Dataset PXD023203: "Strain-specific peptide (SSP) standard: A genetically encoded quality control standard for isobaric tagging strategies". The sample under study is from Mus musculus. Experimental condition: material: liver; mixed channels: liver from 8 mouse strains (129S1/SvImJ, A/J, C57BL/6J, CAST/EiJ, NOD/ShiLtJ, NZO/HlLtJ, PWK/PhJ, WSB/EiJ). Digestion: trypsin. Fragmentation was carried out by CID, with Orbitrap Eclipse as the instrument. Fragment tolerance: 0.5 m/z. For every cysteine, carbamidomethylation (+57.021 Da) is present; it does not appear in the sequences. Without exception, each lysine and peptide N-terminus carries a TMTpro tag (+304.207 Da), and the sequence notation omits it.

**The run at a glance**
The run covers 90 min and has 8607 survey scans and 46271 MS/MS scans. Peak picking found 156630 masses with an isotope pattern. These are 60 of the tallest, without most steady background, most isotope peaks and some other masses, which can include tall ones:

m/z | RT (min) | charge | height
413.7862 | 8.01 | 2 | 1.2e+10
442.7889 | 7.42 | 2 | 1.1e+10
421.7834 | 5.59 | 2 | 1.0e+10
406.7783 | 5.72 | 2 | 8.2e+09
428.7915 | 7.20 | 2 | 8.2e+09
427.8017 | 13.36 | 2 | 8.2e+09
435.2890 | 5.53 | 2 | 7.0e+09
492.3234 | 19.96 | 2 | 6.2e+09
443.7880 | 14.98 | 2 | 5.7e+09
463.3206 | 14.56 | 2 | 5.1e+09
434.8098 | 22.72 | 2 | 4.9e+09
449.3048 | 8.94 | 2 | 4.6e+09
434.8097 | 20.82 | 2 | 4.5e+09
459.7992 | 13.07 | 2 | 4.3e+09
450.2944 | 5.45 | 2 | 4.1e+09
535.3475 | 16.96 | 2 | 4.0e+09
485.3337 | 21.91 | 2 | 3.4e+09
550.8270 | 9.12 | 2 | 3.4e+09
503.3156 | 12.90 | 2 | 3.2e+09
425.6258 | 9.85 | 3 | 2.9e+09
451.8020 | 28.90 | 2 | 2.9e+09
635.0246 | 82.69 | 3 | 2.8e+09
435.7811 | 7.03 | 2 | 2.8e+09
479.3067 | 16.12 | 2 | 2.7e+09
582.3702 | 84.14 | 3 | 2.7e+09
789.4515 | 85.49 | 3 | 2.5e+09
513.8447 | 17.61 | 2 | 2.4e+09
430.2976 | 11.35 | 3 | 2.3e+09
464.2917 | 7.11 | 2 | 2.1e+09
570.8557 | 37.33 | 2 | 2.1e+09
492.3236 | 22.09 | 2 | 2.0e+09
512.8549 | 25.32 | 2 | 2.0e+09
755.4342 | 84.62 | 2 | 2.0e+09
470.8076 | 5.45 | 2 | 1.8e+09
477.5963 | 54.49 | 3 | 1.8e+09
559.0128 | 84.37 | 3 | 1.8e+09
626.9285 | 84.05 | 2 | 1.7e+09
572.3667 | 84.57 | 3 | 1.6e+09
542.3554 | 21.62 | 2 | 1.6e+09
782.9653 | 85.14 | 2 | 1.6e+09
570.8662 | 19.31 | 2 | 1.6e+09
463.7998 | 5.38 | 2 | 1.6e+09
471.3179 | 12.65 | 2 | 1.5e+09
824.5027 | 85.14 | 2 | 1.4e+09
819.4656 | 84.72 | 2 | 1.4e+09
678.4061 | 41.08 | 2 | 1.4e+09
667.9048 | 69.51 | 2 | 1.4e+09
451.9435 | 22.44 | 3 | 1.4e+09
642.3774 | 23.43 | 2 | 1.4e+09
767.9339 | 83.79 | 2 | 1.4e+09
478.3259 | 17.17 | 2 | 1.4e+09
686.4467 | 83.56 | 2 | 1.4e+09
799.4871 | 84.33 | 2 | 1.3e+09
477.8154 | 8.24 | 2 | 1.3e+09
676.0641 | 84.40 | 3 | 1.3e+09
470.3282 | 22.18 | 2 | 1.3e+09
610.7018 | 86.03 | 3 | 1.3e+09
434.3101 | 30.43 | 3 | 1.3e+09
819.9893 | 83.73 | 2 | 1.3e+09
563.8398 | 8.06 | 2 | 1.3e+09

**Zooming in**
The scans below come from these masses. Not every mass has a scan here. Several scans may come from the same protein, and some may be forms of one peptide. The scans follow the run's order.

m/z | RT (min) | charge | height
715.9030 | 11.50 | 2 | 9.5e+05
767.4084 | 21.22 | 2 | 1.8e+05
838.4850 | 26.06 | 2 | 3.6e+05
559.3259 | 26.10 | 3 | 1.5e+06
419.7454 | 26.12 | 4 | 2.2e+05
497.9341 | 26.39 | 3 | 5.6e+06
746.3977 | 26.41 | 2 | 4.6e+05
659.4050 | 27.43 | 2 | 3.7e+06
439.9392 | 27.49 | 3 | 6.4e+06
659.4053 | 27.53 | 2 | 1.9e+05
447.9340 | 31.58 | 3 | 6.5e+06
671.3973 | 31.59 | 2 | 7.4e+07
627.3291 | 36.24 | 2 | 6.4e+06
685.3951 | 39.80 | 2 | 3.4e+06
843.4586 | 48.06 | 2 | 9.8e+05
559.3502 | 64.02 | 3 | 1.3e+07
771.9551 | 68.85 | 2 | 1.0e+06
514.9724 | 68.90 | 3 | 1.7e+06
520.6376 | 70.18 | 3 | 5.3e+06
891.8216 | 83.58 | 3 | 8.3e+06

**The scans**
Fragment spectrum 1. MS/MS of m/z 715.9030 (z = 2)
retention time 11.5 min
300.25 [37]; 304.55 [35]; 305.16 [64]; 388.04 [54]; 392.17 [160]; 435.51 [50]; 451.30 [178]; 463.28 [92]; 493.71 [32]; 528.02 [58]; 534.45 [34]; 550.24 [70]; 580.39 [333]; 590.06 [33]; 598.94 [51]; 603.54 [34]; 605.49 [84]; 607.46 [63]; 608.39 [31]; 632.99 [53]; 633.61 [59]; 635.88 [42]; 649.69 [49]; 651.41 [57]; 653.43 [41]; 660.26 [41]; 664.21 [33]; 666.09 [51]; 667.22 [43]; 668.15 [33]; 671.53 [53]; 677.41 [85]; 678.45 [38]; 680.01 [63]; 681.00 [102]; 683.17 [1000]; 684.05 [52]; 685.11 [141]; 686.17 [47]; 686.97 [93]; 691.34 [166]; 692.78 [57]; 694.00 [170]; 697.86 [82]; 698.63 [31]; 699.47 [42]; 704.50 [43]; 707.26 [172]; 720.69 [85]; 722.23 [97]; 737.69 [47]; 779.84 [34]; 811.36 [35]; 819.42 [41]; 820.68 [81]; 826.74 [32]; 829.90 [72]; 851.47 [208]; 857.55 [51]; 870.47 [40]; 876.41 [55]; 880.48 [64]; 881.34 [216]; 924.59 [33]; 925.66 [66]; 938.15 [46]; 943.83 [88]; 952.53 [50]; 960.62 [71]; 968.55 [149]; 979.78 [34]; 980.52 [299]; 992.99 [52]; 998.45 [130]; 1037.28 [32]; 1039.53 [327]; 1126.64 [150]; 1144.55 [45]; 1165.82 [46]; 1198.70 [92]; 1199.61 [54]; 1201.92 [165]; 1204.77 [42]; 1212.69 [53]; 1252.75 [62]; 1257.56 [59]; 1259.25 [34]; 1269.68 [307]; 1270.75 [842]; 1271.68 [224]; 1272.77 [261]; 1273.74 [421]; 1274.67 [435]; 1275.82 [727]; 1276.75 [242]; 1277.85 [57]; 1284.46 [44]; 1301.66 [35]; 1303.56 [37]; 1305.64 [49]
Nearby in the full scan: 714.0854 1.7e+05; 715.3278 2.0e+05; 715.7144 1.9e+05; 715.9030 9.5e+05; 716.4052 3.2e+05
Proposed sequence: SASTAEEK, probability 0.99
From: cGMP-inhibited 3',5'-cyclic phosphodiesterase 3B (Pde3b, Q61409)
Fragment annotation:
m/z 451.30: y1
m/z 580.39: y2
m/z 881.34: y5
m/z 968.55: y6
m/z 1039.53: y7
m/z 392.17: b1
m/z 463.28: b2
m/z 550.24: b3
m/z 651.41: b4
m/z 851.47: b6
m/z 980.52: b7
m/z 691.34: y3-H2O
m/z 952.53: a7

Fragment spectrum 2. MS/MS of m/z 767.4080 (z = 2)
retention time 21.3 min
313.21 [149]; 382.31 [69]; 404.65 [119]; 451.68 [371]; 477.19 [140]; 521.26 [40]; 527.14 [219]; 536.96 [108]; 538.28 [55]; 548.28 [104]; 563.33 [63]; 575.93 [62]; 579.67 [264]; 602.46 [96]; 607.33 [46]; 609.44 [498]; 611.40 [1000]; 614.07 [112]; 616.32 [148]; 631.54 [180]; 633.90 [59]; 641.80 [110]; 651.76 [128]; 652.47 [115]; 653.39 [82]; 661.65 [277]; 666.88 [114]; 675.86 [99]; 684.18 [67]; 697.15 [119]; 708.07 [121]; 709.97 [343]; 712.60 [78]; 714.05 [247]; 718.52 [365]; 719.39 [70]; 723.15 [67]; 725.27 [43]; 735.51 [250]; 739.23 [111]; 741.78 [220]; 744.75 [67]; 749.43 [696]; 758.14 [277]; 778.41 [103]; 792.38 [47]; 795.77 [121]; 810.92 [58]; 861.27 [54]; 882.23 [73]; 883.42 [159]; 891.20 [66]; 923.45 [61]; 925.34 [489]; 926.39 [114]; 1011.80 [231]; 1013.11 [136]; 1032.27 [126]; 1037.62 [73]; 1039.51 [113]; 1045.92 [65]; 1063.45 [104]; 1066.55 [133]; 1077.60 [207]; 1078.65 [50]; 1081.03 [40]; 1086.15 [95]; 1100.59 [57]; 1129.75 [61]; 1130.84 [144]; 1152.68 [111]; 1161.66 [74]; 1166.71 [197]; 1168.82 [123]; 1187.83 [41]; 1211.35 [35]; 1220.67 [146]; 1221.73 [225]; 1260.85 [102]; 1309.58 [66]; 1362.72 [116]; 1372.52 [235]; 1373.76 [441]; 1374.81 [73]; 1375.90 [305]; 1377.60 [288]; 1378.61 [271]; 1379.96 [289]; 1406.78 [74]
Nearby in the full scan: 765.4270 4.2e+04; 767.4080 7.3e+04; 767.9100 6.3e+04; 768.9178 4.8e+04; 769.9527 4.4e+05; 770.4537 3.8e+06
Proposed sequence: ESSMADASK, probability 0.90
From: Paired amphipathic helix protein Sin3a (Sin3a, Q60520)
Fragment annotation:
m/z 451.68: y1
m/z 538.28: y2
m/z 609.44: y3
m/z 1100.59: y8
m/z 521.26: b2
m/z 739.23: b4
m/z 925.34: b6
m/z 778.41: y5-NH3
m/z 792.38: b5-H2O

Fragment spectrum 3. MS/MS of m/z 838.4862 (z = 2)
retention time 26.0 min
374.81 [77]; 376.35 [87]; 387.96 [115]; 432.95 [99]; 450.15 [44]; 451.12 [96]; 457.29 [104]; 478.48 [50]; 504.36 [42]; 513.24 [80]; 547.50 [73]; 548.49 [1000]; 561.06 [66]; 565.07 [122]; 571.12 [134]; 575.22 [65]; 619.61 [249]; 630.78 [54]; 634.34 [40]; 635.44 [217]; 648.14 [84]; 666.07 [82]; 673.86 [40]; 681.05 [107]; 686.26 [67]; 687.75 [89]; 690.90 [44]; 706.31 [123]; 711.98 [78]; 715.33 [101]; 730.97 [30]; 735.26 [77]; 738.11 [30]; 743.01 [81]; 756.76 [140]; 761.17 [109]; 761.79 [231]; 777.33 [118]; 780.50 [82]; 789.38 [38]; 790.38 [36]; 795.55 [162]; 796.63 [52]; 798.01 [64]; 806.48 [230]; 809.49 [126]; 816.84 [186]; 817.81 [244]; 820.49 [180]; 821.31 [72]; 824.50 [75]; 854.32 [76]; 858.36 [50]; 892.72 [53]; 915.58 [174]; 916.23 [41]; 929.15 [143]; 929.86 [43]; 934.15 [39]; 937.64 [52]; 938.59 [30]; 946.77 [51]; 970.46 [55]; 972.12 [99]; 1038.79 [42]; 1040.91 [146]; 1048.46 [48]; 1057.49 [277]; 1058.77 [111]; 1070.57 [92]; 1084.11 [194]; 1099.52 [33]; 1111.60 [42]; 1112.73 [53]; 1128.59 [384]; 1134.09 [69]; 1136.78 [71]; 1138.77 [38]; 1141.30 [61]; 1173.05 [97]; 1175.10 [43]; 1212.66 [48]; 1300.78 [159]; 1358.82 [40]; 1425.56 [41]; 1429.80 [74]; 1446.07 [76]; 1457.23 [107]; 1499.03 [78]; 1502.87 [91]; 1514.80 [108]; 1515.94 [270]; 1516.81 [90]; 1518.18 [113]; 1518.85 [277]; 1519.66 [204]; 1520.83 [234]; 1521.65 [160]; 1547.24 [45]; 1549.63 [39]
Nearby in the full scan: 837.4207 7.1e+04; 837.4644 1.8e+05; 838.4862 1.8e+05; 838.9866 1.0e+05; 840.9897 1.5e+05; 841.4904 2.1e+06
Proposed sequence: AQAS[+27.9949]APAQAPK, probability 0.85 or other, probability 0.15
From: Large ribosomal subunit protein eL29 (Rpl29, P47915)
Fragment annotation:
m/z 451.12: y1
m/z 548.49: y2
m/z 619.61: y3
m/z 915.58: y6
m/z 1300.78: y10
m/z 376.35: b1
m/z 504.36: b2
m/z 575.22: b3
m/z 858.36: b6
m/z 1057.49: b8
m/z 1128.59: b9
m/z 1111.60: b9-NH3
m/z 547.50: a3

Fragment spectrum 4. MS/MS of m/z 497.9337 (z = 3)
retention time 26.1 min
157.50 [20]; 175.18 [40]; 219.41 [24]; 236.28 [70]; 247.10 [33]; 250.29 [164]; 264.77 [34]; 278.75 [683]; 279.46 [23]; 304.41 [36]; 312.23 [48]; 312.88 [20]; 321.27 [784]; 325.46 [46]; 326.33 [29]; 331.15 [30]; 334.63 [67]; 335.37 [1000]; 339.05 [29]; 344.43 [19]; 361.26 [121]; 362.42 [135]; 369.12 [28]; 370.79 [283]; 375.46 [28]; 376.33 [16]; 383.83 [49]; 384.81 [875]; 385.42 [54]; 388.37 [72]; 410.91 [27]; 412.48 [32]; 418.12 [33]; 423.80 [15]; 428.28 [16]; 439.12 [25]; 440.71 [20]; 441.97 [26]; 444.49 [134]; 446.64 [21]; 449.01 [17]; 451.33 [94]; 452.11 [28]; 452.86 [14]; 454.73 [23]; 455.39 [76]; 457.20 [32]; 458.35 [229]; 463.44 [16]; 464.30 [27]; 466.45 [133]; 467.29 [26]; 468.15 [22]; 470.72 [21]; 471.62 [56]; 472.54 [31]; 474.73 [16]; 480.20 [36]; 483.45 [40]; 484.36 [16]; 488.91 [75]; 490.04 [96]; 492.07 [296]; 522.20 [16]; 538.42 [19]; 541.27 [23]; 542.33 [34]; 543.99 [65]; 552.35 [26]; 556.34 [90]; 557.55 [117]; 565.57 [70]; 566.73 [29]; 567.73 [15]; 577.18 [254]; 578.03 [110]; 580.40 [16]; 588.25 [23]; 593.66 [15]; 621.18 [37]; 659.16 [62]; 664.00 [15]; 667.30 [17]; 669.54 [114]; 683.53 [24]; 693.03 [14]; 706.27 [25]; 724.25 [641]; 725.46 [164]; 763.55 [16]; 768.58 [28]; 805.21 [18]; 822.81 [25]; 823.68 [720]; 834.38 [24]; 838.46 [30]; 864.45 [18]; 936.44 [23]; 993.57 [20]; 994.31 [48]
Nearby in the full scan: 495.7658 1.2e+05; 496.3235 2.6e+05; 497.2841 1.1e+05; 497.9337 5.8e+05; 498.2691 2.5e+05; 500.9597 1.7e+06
Proposed sequence: GHGIVFSEGER, probability 0.99
From: Cytochrome P450 2C44 (Cyp2c23, E9Q5K4)
Fragment annotation:
m/z 175.18: y1
m/z 361.26: y3
m/z 490.04: y4
m/z 577.18: y5
m/z 724.25: y6
m/z 823.68: y7
m/z 936.44: y8
m/z 993.57: y9
m/z 362.42: b1
m/z 250.29: b2^2
m/z 556.34: b3
m/z 278.75: b3^2
m/z 669.54: b4
m/z 335.37: b4^2
m/z 768.58: b5
m/z 384.81: b5^2
m/z 458.35: b6^2
m/z 557.55: b8-H2O^2 or y10-NH3^2
m/z 492.07: parent-H2O^3
m/z 578.03: y5 13C

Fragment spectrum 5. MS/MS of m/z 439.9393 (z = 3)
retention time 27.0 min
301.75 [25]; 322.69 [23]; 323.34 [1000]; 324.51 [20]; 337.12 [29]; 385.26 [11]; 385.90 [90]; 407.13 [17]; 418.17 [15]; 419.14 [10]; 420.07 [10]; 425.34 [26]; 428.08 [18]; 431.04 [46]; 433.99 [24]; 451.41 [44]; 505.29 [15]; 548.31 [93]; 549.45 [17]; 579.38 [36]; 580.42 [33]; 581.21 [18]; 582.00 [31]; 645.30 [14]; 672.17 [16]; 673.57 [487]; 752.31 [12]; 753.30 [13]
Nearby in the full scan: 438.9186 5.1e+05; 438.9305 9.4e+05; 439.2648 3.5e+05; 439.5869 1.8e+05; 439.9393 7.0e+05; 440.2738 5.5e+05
Proposed sequence: EAPAPPK, probability 0.99
From: Large ribosomal subunit protein uL23 (Rpl23a, P62751)
Fragment annotation:
m/z 451.41: y1
m/z 548.31: y2
m/z 323.34: y3^2
m/z 673.57: b4
m/z 337.12: b4^2
m/z 385.90: b5^2
m/z 425.34: b6-H2O^2
m/z 549.45: y2 13C

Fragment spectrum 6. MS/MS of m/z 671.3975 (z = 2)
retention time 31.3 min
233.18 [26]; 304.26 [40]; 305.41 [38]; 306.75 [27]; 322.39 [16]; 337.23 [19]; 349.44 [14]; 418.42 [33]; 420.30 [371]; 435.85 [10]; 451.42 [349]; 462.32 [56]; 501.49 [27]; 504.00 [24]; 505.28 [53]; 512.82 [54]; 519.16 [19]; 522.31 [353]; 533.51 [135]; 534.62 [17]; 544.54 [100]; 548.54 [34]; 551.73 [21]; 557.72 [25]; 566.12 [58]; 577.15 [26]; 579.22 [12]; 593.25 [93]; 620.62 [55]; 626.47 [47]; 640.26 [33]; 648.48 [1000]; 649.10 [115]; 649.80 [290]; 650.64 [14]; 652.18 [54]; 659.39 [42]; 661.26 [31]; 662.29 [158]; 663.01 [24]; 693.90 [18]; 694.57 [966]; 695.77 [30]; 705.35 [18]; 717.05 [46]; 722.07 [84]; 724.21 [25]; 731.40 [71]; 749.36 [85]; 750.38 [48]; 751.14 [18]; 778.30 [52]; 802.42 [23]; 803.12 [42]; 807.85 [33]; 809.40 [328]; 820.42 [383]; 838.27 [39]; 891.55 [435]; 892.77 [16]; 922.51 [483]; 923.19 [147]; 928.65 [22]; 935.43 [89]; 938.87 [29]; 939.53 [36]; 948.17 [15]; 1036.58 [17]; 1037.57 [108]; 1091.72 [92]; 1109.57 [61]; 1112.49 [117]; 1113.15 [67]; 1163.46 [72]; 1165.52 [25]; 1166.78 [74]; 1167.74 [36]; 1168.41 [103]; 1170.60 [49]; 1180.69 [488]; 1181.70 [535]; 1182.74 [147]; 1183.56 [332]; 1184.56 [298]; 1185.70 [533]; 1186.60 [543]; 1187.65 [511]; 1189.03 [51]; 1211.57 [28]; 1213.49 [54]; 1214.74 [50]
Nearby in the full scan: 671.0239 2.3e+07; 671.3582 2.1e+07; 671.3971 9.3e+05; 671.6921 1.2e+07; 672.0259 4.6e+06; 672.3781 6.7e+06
Proposed sequence: DIDTAAK, probability 0.99
From: ATP synthase F(0) complex subunit C1, mitochondrial (Atp5mc1, Q9CR84) (or a close relative)
Fragment annotation:
m/z 451.42: y1
m/z 522.31: y2
m/z 593.25: y3
m/z 694.57: y4
m/z 809.40: y5
m/z 922.51: y6
m/z 420.30: b1
m/z 533.51: b2
m/z 648.48: b3
m/z 749.36: b4
m/z 820.42: b5
m/z 891.55: b6
m/z 731.40: b4-H2O
m/z 802.42: b5-H2O
m/z 662.29: parent-H2O^2
m/z 534.62: b2 13C
m/z 695.77: y4 13C
m/z 750.38: b4 13C

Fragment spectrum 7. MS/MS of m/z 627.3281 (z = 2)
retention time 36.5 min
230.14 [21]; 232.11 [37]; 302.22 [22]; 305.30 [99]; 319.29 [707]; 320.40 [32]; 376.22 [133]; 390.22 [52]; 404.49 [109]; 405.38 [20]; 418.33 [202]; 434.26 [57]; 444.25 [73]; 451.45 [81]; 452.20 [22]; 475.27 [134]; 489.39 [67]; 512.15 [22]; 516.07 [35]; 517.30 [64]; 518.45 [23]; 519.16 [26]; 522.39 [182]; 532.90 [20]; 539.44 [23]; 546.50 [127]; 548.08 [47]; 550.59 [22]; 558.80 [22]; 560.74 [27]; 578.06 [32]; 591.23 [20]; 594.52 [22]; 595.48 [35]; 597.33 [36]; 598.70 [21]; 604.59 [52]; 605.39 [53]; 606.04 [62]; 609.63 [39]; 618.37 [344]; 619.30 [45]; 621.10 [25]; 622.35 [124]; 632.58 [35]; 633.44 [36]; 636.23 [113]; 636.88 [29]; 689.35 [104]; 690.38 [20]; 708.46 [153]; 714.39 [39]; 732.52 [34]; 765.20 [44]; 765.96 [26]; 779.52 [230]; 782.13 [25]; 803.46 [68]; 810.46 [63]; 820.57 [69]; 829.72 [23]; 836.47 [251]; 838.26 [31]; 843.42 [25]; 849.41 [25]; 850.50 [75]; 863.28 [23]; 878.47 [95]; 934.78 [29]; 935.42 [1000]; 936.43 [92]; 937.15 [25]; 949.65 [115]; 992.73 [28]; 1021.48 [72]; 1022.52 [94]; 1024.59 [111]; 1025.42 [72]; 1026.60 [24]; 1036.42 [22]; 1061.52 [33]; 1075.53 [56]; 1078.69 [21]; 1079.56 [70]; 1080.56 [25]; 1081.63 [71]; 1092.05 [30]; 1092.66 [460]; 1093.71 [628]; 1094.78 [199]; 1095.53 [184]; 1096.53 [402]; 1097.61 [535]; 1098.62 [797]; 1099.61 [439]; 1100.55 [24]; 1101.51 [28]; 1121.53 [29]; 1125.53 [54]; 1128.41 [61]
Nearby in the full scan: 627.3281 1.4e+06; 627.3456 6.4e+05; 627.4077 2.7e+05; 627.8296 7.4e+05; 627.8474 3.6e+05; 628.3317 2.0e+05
Proposed sequence: LAEAMDSGR, probability 0.99
From: Hydroxyproline dehydrogenase (Prodh2, Q8VCZ9)
Fragment annotation:
m/z 232.11: y2
m/z 319.29: y3
m/z 434.26: y4
m/z 636.23: y6
m/z 836.47: y8
m/z 418.33: b1
m/z 489.39: b2
m/z 689.35: b4
m/z 820.57: b5
m/z 935.42: b6
m/z 1022.52: b7
m/z 1079.56: b8
m/z 1061.52: b8-H2O
m/z 390.22: a1
m/z 690.38: b4 13C
m/z 936.43: b6 13C
m/z 1080.56: b8 13C

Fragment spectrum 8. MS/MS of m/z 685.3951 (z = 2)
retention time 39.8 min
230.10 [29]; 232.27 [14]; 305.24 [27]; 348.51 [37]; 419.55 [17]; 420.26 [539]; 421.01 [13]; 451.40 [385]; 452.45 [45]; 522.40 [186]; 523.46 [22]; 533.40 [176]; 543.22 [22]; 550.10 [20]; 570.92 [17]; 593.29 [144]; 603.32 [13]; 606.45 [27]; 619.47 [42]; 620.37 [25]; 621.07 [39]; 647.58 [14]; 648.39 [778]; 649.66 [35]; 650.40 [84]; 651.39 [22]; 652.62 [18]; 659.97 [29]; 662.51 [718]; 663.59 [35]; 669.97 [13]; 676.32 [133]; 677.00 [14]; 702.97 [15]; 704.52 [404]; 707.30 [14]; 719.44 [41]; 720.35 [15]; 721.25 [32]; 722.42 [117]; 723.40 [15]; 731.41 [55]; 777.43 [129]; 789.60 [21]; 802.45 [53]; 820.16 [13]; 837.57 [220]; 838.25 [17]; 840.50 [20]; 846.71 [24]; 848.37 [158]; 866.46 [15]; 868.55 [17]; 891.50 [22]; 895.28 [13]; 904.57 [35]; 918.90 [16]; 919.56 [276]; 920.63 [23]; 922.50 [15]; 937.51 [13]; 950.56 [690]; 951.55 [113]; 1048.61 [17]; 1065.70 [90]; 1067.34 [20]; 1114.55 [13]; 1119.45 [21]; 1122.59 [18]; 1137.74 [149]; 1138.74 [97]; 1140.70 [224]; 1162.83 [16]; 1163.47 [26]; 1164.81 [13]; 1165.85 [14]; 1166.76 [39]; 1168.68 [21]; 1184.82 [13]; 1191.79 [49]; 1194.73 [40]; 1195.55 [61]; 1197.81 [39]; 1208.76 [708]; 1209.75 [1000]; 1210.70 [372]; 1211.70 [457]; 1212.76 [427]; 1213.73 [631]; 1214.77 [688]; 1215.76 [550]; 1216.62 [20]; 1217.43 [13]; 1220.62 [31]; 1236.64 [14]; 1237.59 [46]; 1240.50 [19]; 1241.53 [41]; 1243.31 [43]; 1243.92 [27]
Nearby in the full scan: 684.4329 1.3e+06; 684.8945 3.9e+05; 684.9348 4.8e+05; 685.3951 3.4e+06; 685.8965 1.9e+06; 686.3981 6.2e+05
Against scan 6, this peptide measures about 28.00 Da heavier. Shared peaks include scan 6's b1, b2, b3, y1, y2 and y3. Moved by the same mass: that scan's b4 to 777.43, b5 to 848.37, b6 to 919.56, y4 to 722.42, y5 to 837.57.
Proposed sequence: DIDT[+27.9949]AAK, probability 0.90
From: ATP synthase F(0) complex subunit C1, mitochondrial (Atp5mc1, Q9CR84) (or a close relative)
Fragment annotation:
m/z 451.40: y1
m/z 522.40: y2
m/z 593.29: y3
m/z 722.42: y4
m/z 837.57: y5
m/z 950.56: y6
m/z 420.26: b1
m/z 533.40: b2
m/z 648.39: b3
m/z 777.43: b4
m/z 848.37: b5
m/z 919.56: b6
m/z 891.50: a6
m/z 676.32: parent-H2O^2
m/z 452.45: y1 13C
m/z 523.46: y2 13C
m/z 723.40: y4 13C
m/z 920.63: b6 13C
m/z 951.55: y6 13C

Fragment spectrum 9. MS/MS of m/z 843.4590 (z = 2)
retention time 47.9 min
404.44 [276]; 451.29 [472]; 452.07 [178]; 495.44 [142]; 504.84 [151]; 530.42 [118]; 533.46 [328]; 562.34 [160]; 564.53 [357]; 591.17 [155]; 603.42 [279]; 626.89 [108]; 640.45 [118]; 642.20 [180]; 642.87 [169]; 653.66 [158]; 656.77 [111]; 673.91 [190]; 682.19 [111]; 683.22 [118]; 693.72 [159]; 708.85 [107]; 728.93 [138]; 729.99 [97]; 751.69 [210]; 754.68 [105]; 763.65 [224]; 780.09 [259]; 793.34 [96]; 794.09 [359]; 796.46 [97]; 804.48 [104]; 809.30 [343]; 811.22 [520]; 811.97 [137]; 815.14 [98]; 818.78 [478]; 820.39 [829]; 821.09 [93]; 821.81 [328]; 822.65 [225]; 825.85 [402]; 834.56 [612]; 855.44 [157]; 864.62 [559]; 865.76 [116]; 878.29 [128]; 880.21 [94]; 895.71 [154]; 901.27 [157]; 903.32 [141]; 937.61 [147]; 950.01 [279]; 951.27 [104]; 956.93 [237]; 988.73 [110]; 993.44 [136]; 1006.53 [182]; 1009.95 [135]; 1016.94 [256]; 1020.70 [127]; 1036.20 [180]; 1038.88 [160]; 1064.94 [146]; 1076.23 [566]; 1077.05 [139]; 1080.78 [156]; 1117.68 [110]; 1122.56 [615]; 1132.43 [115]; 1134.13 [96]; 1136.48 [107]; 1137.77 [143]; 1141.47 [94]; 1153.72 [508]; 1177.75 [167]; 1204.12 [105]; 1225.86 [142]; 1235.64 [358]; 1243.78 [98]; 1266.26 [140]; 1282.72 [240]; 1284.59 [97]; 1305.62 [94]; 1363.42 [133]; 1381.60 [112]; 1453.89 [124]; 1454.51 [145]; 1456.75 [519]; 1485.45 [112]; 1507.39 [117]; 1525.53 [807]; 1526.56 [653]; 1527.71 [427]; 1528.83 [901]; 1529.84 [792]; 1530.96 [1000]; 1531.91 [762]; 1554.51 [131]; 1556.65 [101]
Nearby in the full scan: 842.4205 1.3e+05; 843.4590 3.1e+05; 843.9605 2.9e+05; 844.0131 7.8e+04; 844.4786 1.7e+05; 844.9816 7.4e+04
Proposed sequence: VET[+27.9949]SDEEIK, probability 0.60 or VETS[+27.9949]DEEIK, probability 0.30
From: Epoxide hydrolase 1 (Ephx1, Q9D379)
Fragment annotation for the first candidate:
m/z 451.29: y1
m/z 564.53: y2
m/z 693.72: y3
m/z 937.61: y5
m/z 1153.72: y7
m/z 1282.72: y8
m/z 642.20: y8^2
m/z 404.44: b1
m/z 533.46: b2
m/z 864.62: b5
m/z 993.44: b6
m/z 1122.56: b7
m/z 1235.64: b8
m/z 834.56: parent-H2O^2
m/z 865.76: b5 13C

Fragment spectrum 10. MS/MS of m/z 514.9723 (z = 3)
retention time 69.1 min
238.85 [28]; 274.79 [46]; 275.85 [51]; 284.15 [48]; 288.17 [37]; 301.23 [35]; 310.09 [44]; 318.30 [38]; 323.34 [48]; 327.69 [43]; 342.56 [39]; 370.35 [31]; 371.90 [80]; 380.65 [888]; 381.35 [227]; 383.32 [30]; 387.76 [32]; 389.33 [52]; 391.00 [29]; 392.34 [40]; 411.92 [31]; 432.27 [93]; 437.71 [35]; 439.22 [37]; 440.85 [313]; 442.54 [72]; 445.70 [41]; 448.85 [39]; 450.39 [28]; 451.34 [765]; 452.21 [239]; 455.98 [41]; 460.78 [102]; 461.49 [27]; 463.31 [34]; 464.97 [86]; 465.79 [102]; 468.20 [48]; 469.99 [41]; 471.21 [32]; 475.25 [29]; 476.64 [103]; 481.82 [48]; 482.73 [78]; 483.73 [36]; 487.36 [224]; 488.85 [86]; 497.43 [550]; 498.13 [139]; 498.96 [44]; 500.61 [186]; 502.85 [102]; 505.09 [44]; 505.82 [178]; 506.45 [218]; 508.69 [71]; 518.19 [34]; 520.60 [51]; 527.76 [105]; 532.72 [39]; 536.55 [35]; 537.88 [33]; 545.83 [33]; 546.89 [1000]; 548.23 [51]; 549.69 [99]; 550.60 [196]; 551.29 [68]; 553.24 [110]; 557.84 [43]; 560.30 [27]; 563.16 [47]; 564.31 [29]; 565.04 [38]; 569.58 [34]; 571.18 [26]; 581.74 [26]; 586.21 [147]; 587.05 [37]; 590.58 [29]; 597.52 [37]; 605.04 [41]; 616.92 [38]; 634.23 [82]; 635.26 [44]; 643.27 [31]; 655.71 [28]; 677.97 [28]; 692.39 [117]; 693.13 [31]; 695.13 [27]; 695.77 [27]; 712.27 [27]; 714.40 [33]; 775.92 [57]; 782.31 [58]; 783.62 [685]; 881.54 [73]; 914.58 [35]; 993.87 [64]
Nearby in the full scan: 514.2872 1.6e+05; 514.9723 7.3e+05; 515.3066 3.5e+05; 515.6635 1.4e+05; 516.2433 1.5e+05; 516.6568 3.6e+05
Proposed sequence: EDYAPLVK, probability 0.90
From: ADP-ribosyl cyclase/cyclic ADP-ribose hydrolase 1 (Cd38, P56528)
Fragment annotation:
m/z 451.34: y1
m/z 550.60: y2
m/z 380.65: y4^2
m/z 498.13: y6^2
m/z 549.69: b2
m/z 783.62: b4
m/z 440.85: b5^2
m/z 497.43: b6^2
m/z 546.89: b7^2
m/z 452.21: y1 13C

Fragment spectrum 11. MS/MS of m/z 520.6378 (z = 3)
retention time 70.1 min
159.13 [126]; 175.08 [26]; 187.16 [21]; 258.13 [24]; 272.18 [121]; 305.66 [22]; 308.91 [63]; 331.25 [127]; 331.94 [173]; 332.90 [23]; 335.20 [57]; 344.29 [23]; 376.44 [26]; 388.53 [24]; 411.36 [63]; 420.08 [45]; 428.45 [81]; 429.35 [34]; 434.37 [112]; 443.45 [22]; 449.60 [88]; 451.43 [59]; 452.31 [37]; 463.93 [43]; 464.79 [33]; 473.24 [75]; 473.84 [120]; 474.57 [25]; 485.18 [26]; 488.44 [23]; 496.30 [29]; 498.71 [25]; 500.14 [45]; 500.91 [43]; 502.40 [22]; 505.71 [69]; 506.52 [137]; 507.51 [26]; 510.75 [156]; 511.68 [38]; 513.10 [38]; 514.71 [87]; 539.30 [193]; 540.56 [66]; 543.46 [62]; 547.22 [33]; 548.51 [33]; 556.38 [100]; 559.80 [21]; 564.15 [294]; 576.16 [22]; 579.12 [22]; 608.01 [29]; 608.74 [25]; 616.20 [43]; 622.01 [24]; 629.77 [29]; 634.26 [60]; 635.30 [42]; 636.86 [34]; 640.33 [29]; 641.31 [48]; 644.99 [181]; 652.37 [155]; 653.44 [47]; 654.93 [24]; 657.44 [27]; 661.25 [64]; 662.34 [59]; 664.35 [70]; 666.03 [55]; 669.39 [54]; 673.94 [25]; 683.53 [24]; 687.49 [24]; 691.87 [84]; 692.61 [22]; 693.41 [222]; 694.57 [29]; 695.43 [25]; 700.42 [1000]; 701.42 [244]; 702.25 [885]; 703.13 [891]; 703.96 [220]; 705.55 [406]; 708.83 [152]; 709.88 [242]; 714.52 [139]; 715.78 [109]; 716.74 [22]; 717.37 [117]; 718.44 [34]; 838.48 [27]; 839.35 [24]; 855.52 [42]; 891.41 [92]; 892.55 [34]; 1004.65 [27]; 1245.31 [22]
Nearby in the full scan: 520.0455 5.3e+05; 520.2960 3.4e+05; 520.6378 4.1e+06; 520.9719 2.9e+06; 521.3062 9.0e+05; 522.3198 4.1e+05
Proposed sequence: ELSAWIQRPR, probability 0.99
From: Hydroxyproline dehydrogenase (Prodh2, Q8VCZ9)
Fragment annotation:
m/z 175.08: y1
m/z 272.18: y2
m/z 556.38: y4
m/z 669.39: y5
m/z 855.52: y6
m/z 463.93: y7^2
m/z 564.15: y9^2
m/z 434.37: b1
m/z 705.55: b4
m/z 891.41: b5
m/z 1004.65: b6
m/z 644.99: b8^2
m/z 693.41: b9^2
m/z 539.30: y4-NH3
m/z 652.37: y5-NH3
m/z 687.49: b4-H2O
m/z 428.45: y3 or y6^2
m/z 514.71: parent-H2O^3
m/z 159.13: W immonium
m/z 653.44: y5-NH3 13C
m/z 892.55: b5 13C

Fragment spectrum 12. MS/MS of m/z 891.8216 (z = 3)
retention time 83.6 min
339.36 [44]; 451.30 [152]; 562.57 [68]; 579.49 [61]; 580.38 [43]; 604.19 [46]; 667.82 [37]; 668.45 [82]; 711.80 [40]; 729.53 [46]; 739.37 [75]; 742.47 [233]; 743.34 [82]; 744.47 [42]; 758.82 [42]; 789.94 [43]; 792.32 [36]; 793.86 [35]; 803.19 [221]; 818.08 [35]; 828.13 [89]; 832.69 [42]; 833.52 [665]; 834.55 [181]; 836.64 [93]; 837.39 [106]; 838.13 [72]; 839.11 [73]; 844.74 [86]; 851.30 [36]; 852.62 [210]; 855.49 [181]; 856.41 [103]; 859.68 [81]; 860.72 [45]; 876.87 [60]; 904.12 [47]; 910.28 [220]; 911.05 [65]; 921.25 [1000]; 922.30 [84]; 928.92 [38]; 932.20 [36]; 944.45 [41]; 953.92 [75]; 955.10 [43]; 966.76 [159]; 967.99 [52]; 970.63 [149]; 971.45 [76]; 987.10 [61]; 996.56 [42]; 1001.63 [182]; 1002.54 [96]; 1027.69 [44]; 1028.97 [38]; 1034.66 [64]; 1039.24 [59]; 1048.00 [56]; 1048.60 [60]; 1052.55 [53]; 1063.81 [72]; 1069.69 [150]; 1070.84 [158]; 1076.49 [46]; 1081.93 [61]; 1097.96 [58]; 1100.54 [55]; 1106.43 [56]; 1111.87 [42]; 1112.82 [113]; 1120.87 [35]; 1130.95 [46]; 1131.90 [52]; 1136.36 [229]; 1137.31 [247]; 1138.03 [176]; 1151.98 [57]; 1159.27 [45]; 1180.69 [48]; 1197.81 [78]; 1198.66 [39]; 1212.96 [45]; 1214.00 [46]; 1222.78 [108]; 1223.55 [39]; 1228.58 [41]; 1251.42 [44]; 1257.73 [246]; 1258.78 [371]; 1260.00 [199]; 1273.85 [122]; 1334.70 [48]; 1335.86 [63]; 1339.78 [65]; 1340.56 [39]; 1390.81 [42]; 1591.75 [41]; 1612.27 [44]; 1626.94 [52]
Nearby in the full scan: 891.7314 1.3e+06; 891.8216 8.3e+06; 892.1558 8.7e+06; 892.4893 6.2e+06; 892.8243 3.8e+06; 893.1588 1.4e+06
Proposed sequence: LGQS[+27.9949]DPAPLQHQVDIYQK, probability 0.85 or other, probability 0.15
From: Transketolase (Tkt, P40142)
Fragment annotation:
m/z 451.30: y1
m/z 579.49: y2
m/z 742.47: y3
m/z 855.49: y4
m/z 970.63: y5
m/z 1069.69: y6
m/z 1197.81: y7
m/z 837.39: y11^2
m/z 921.25: y13^2
m/z 833.52: b5
m/z 1001.63: b7
m/z 1339.78: b10
m/z 803.19: b12^2
m/z 852.62: b13^2
m/z 910.28: b14^2
m/z 966.76: b15^2
m/z 1180.69: y7-NH3
m/z 828.13: y11-H2O^2
m/z 743.34: y3 13C
m/z 834.55: b5 13C
m/z 856.41: y4 13C
m/z 971.45: y5 13C
m/z 1002.54: b7 13C
m/z 1198.66: y7 13C

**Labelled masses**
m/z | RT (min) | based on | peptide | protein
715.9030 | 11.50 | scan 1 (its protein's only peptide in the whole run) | SASTAEEK | Pde3b (rests on one peptide)
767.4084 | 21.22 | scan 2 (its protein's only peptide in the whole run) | ESSMADASK | Sin3a (rests on one peptide)
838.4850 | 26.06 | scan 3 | AQAS[+27.9949]APAQAPK | Rpl29
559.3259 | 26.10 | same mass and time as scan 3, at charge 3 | AQAS[+27.9949]APAQAPK | Rpl29
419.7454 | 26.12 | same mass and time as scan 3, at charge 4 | AQAS[+27.9949]APAQAPK | Rpl29
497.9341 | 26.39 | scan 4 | GHGIVFSEGER | Cyp2c23
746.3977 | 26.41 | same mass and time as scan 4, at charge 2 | GHGIVFSEGER | Cyp2c23
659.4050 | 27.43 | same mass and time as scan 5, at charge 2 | EAPAPPK | Rpl23a
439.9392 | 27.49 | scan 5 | EAPAPPK | Rpl23a
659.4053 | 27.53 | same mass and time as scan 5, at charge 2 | EAPAPPK | Rpl23a
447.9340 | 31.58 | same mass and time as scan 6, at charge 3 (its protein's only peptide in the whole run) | DIDTAAK | Atp5mc1 (or a close relative) (rests on one peptide)
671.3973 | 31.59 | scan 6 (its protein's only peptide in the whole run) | DIDTAAK | Atp5mc1 (or a close relative) (rests on one peptide)
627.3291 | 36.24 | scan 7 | LAEAMDSGR | Prodh2
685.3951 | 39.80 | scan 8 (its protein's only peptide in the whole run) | DIDT[+27.9949]AAK | Atp5mc1 (or a close relative) (rests on one peptide)
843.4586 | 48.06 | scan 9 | VET[+27.9949]SDEEIK (site uncertain) | Ephx1
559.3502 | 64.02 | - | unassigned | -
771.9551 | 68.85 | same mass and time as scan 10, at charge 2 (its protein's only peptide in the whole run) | EDYAPLVK | Cd38 (rests on one peptide)
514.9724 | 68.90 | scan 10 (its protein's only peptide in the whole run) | EDYAPLVK | Cd38 (rests on one peptide)
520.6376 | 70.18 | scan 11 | ELSAWIQRPR | Prodh2
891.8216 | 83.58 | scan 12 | LGQS[+27.9949]DPAPLQHQVDIYQK | Tkt

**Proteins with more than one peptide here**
- Scans 7 and 11: 2 peptides of Hydroxyproline dehydrogenase (Prodh2, Q8VCZ9). These scans cover residues 172-181 and 191-199 of its 456 residues.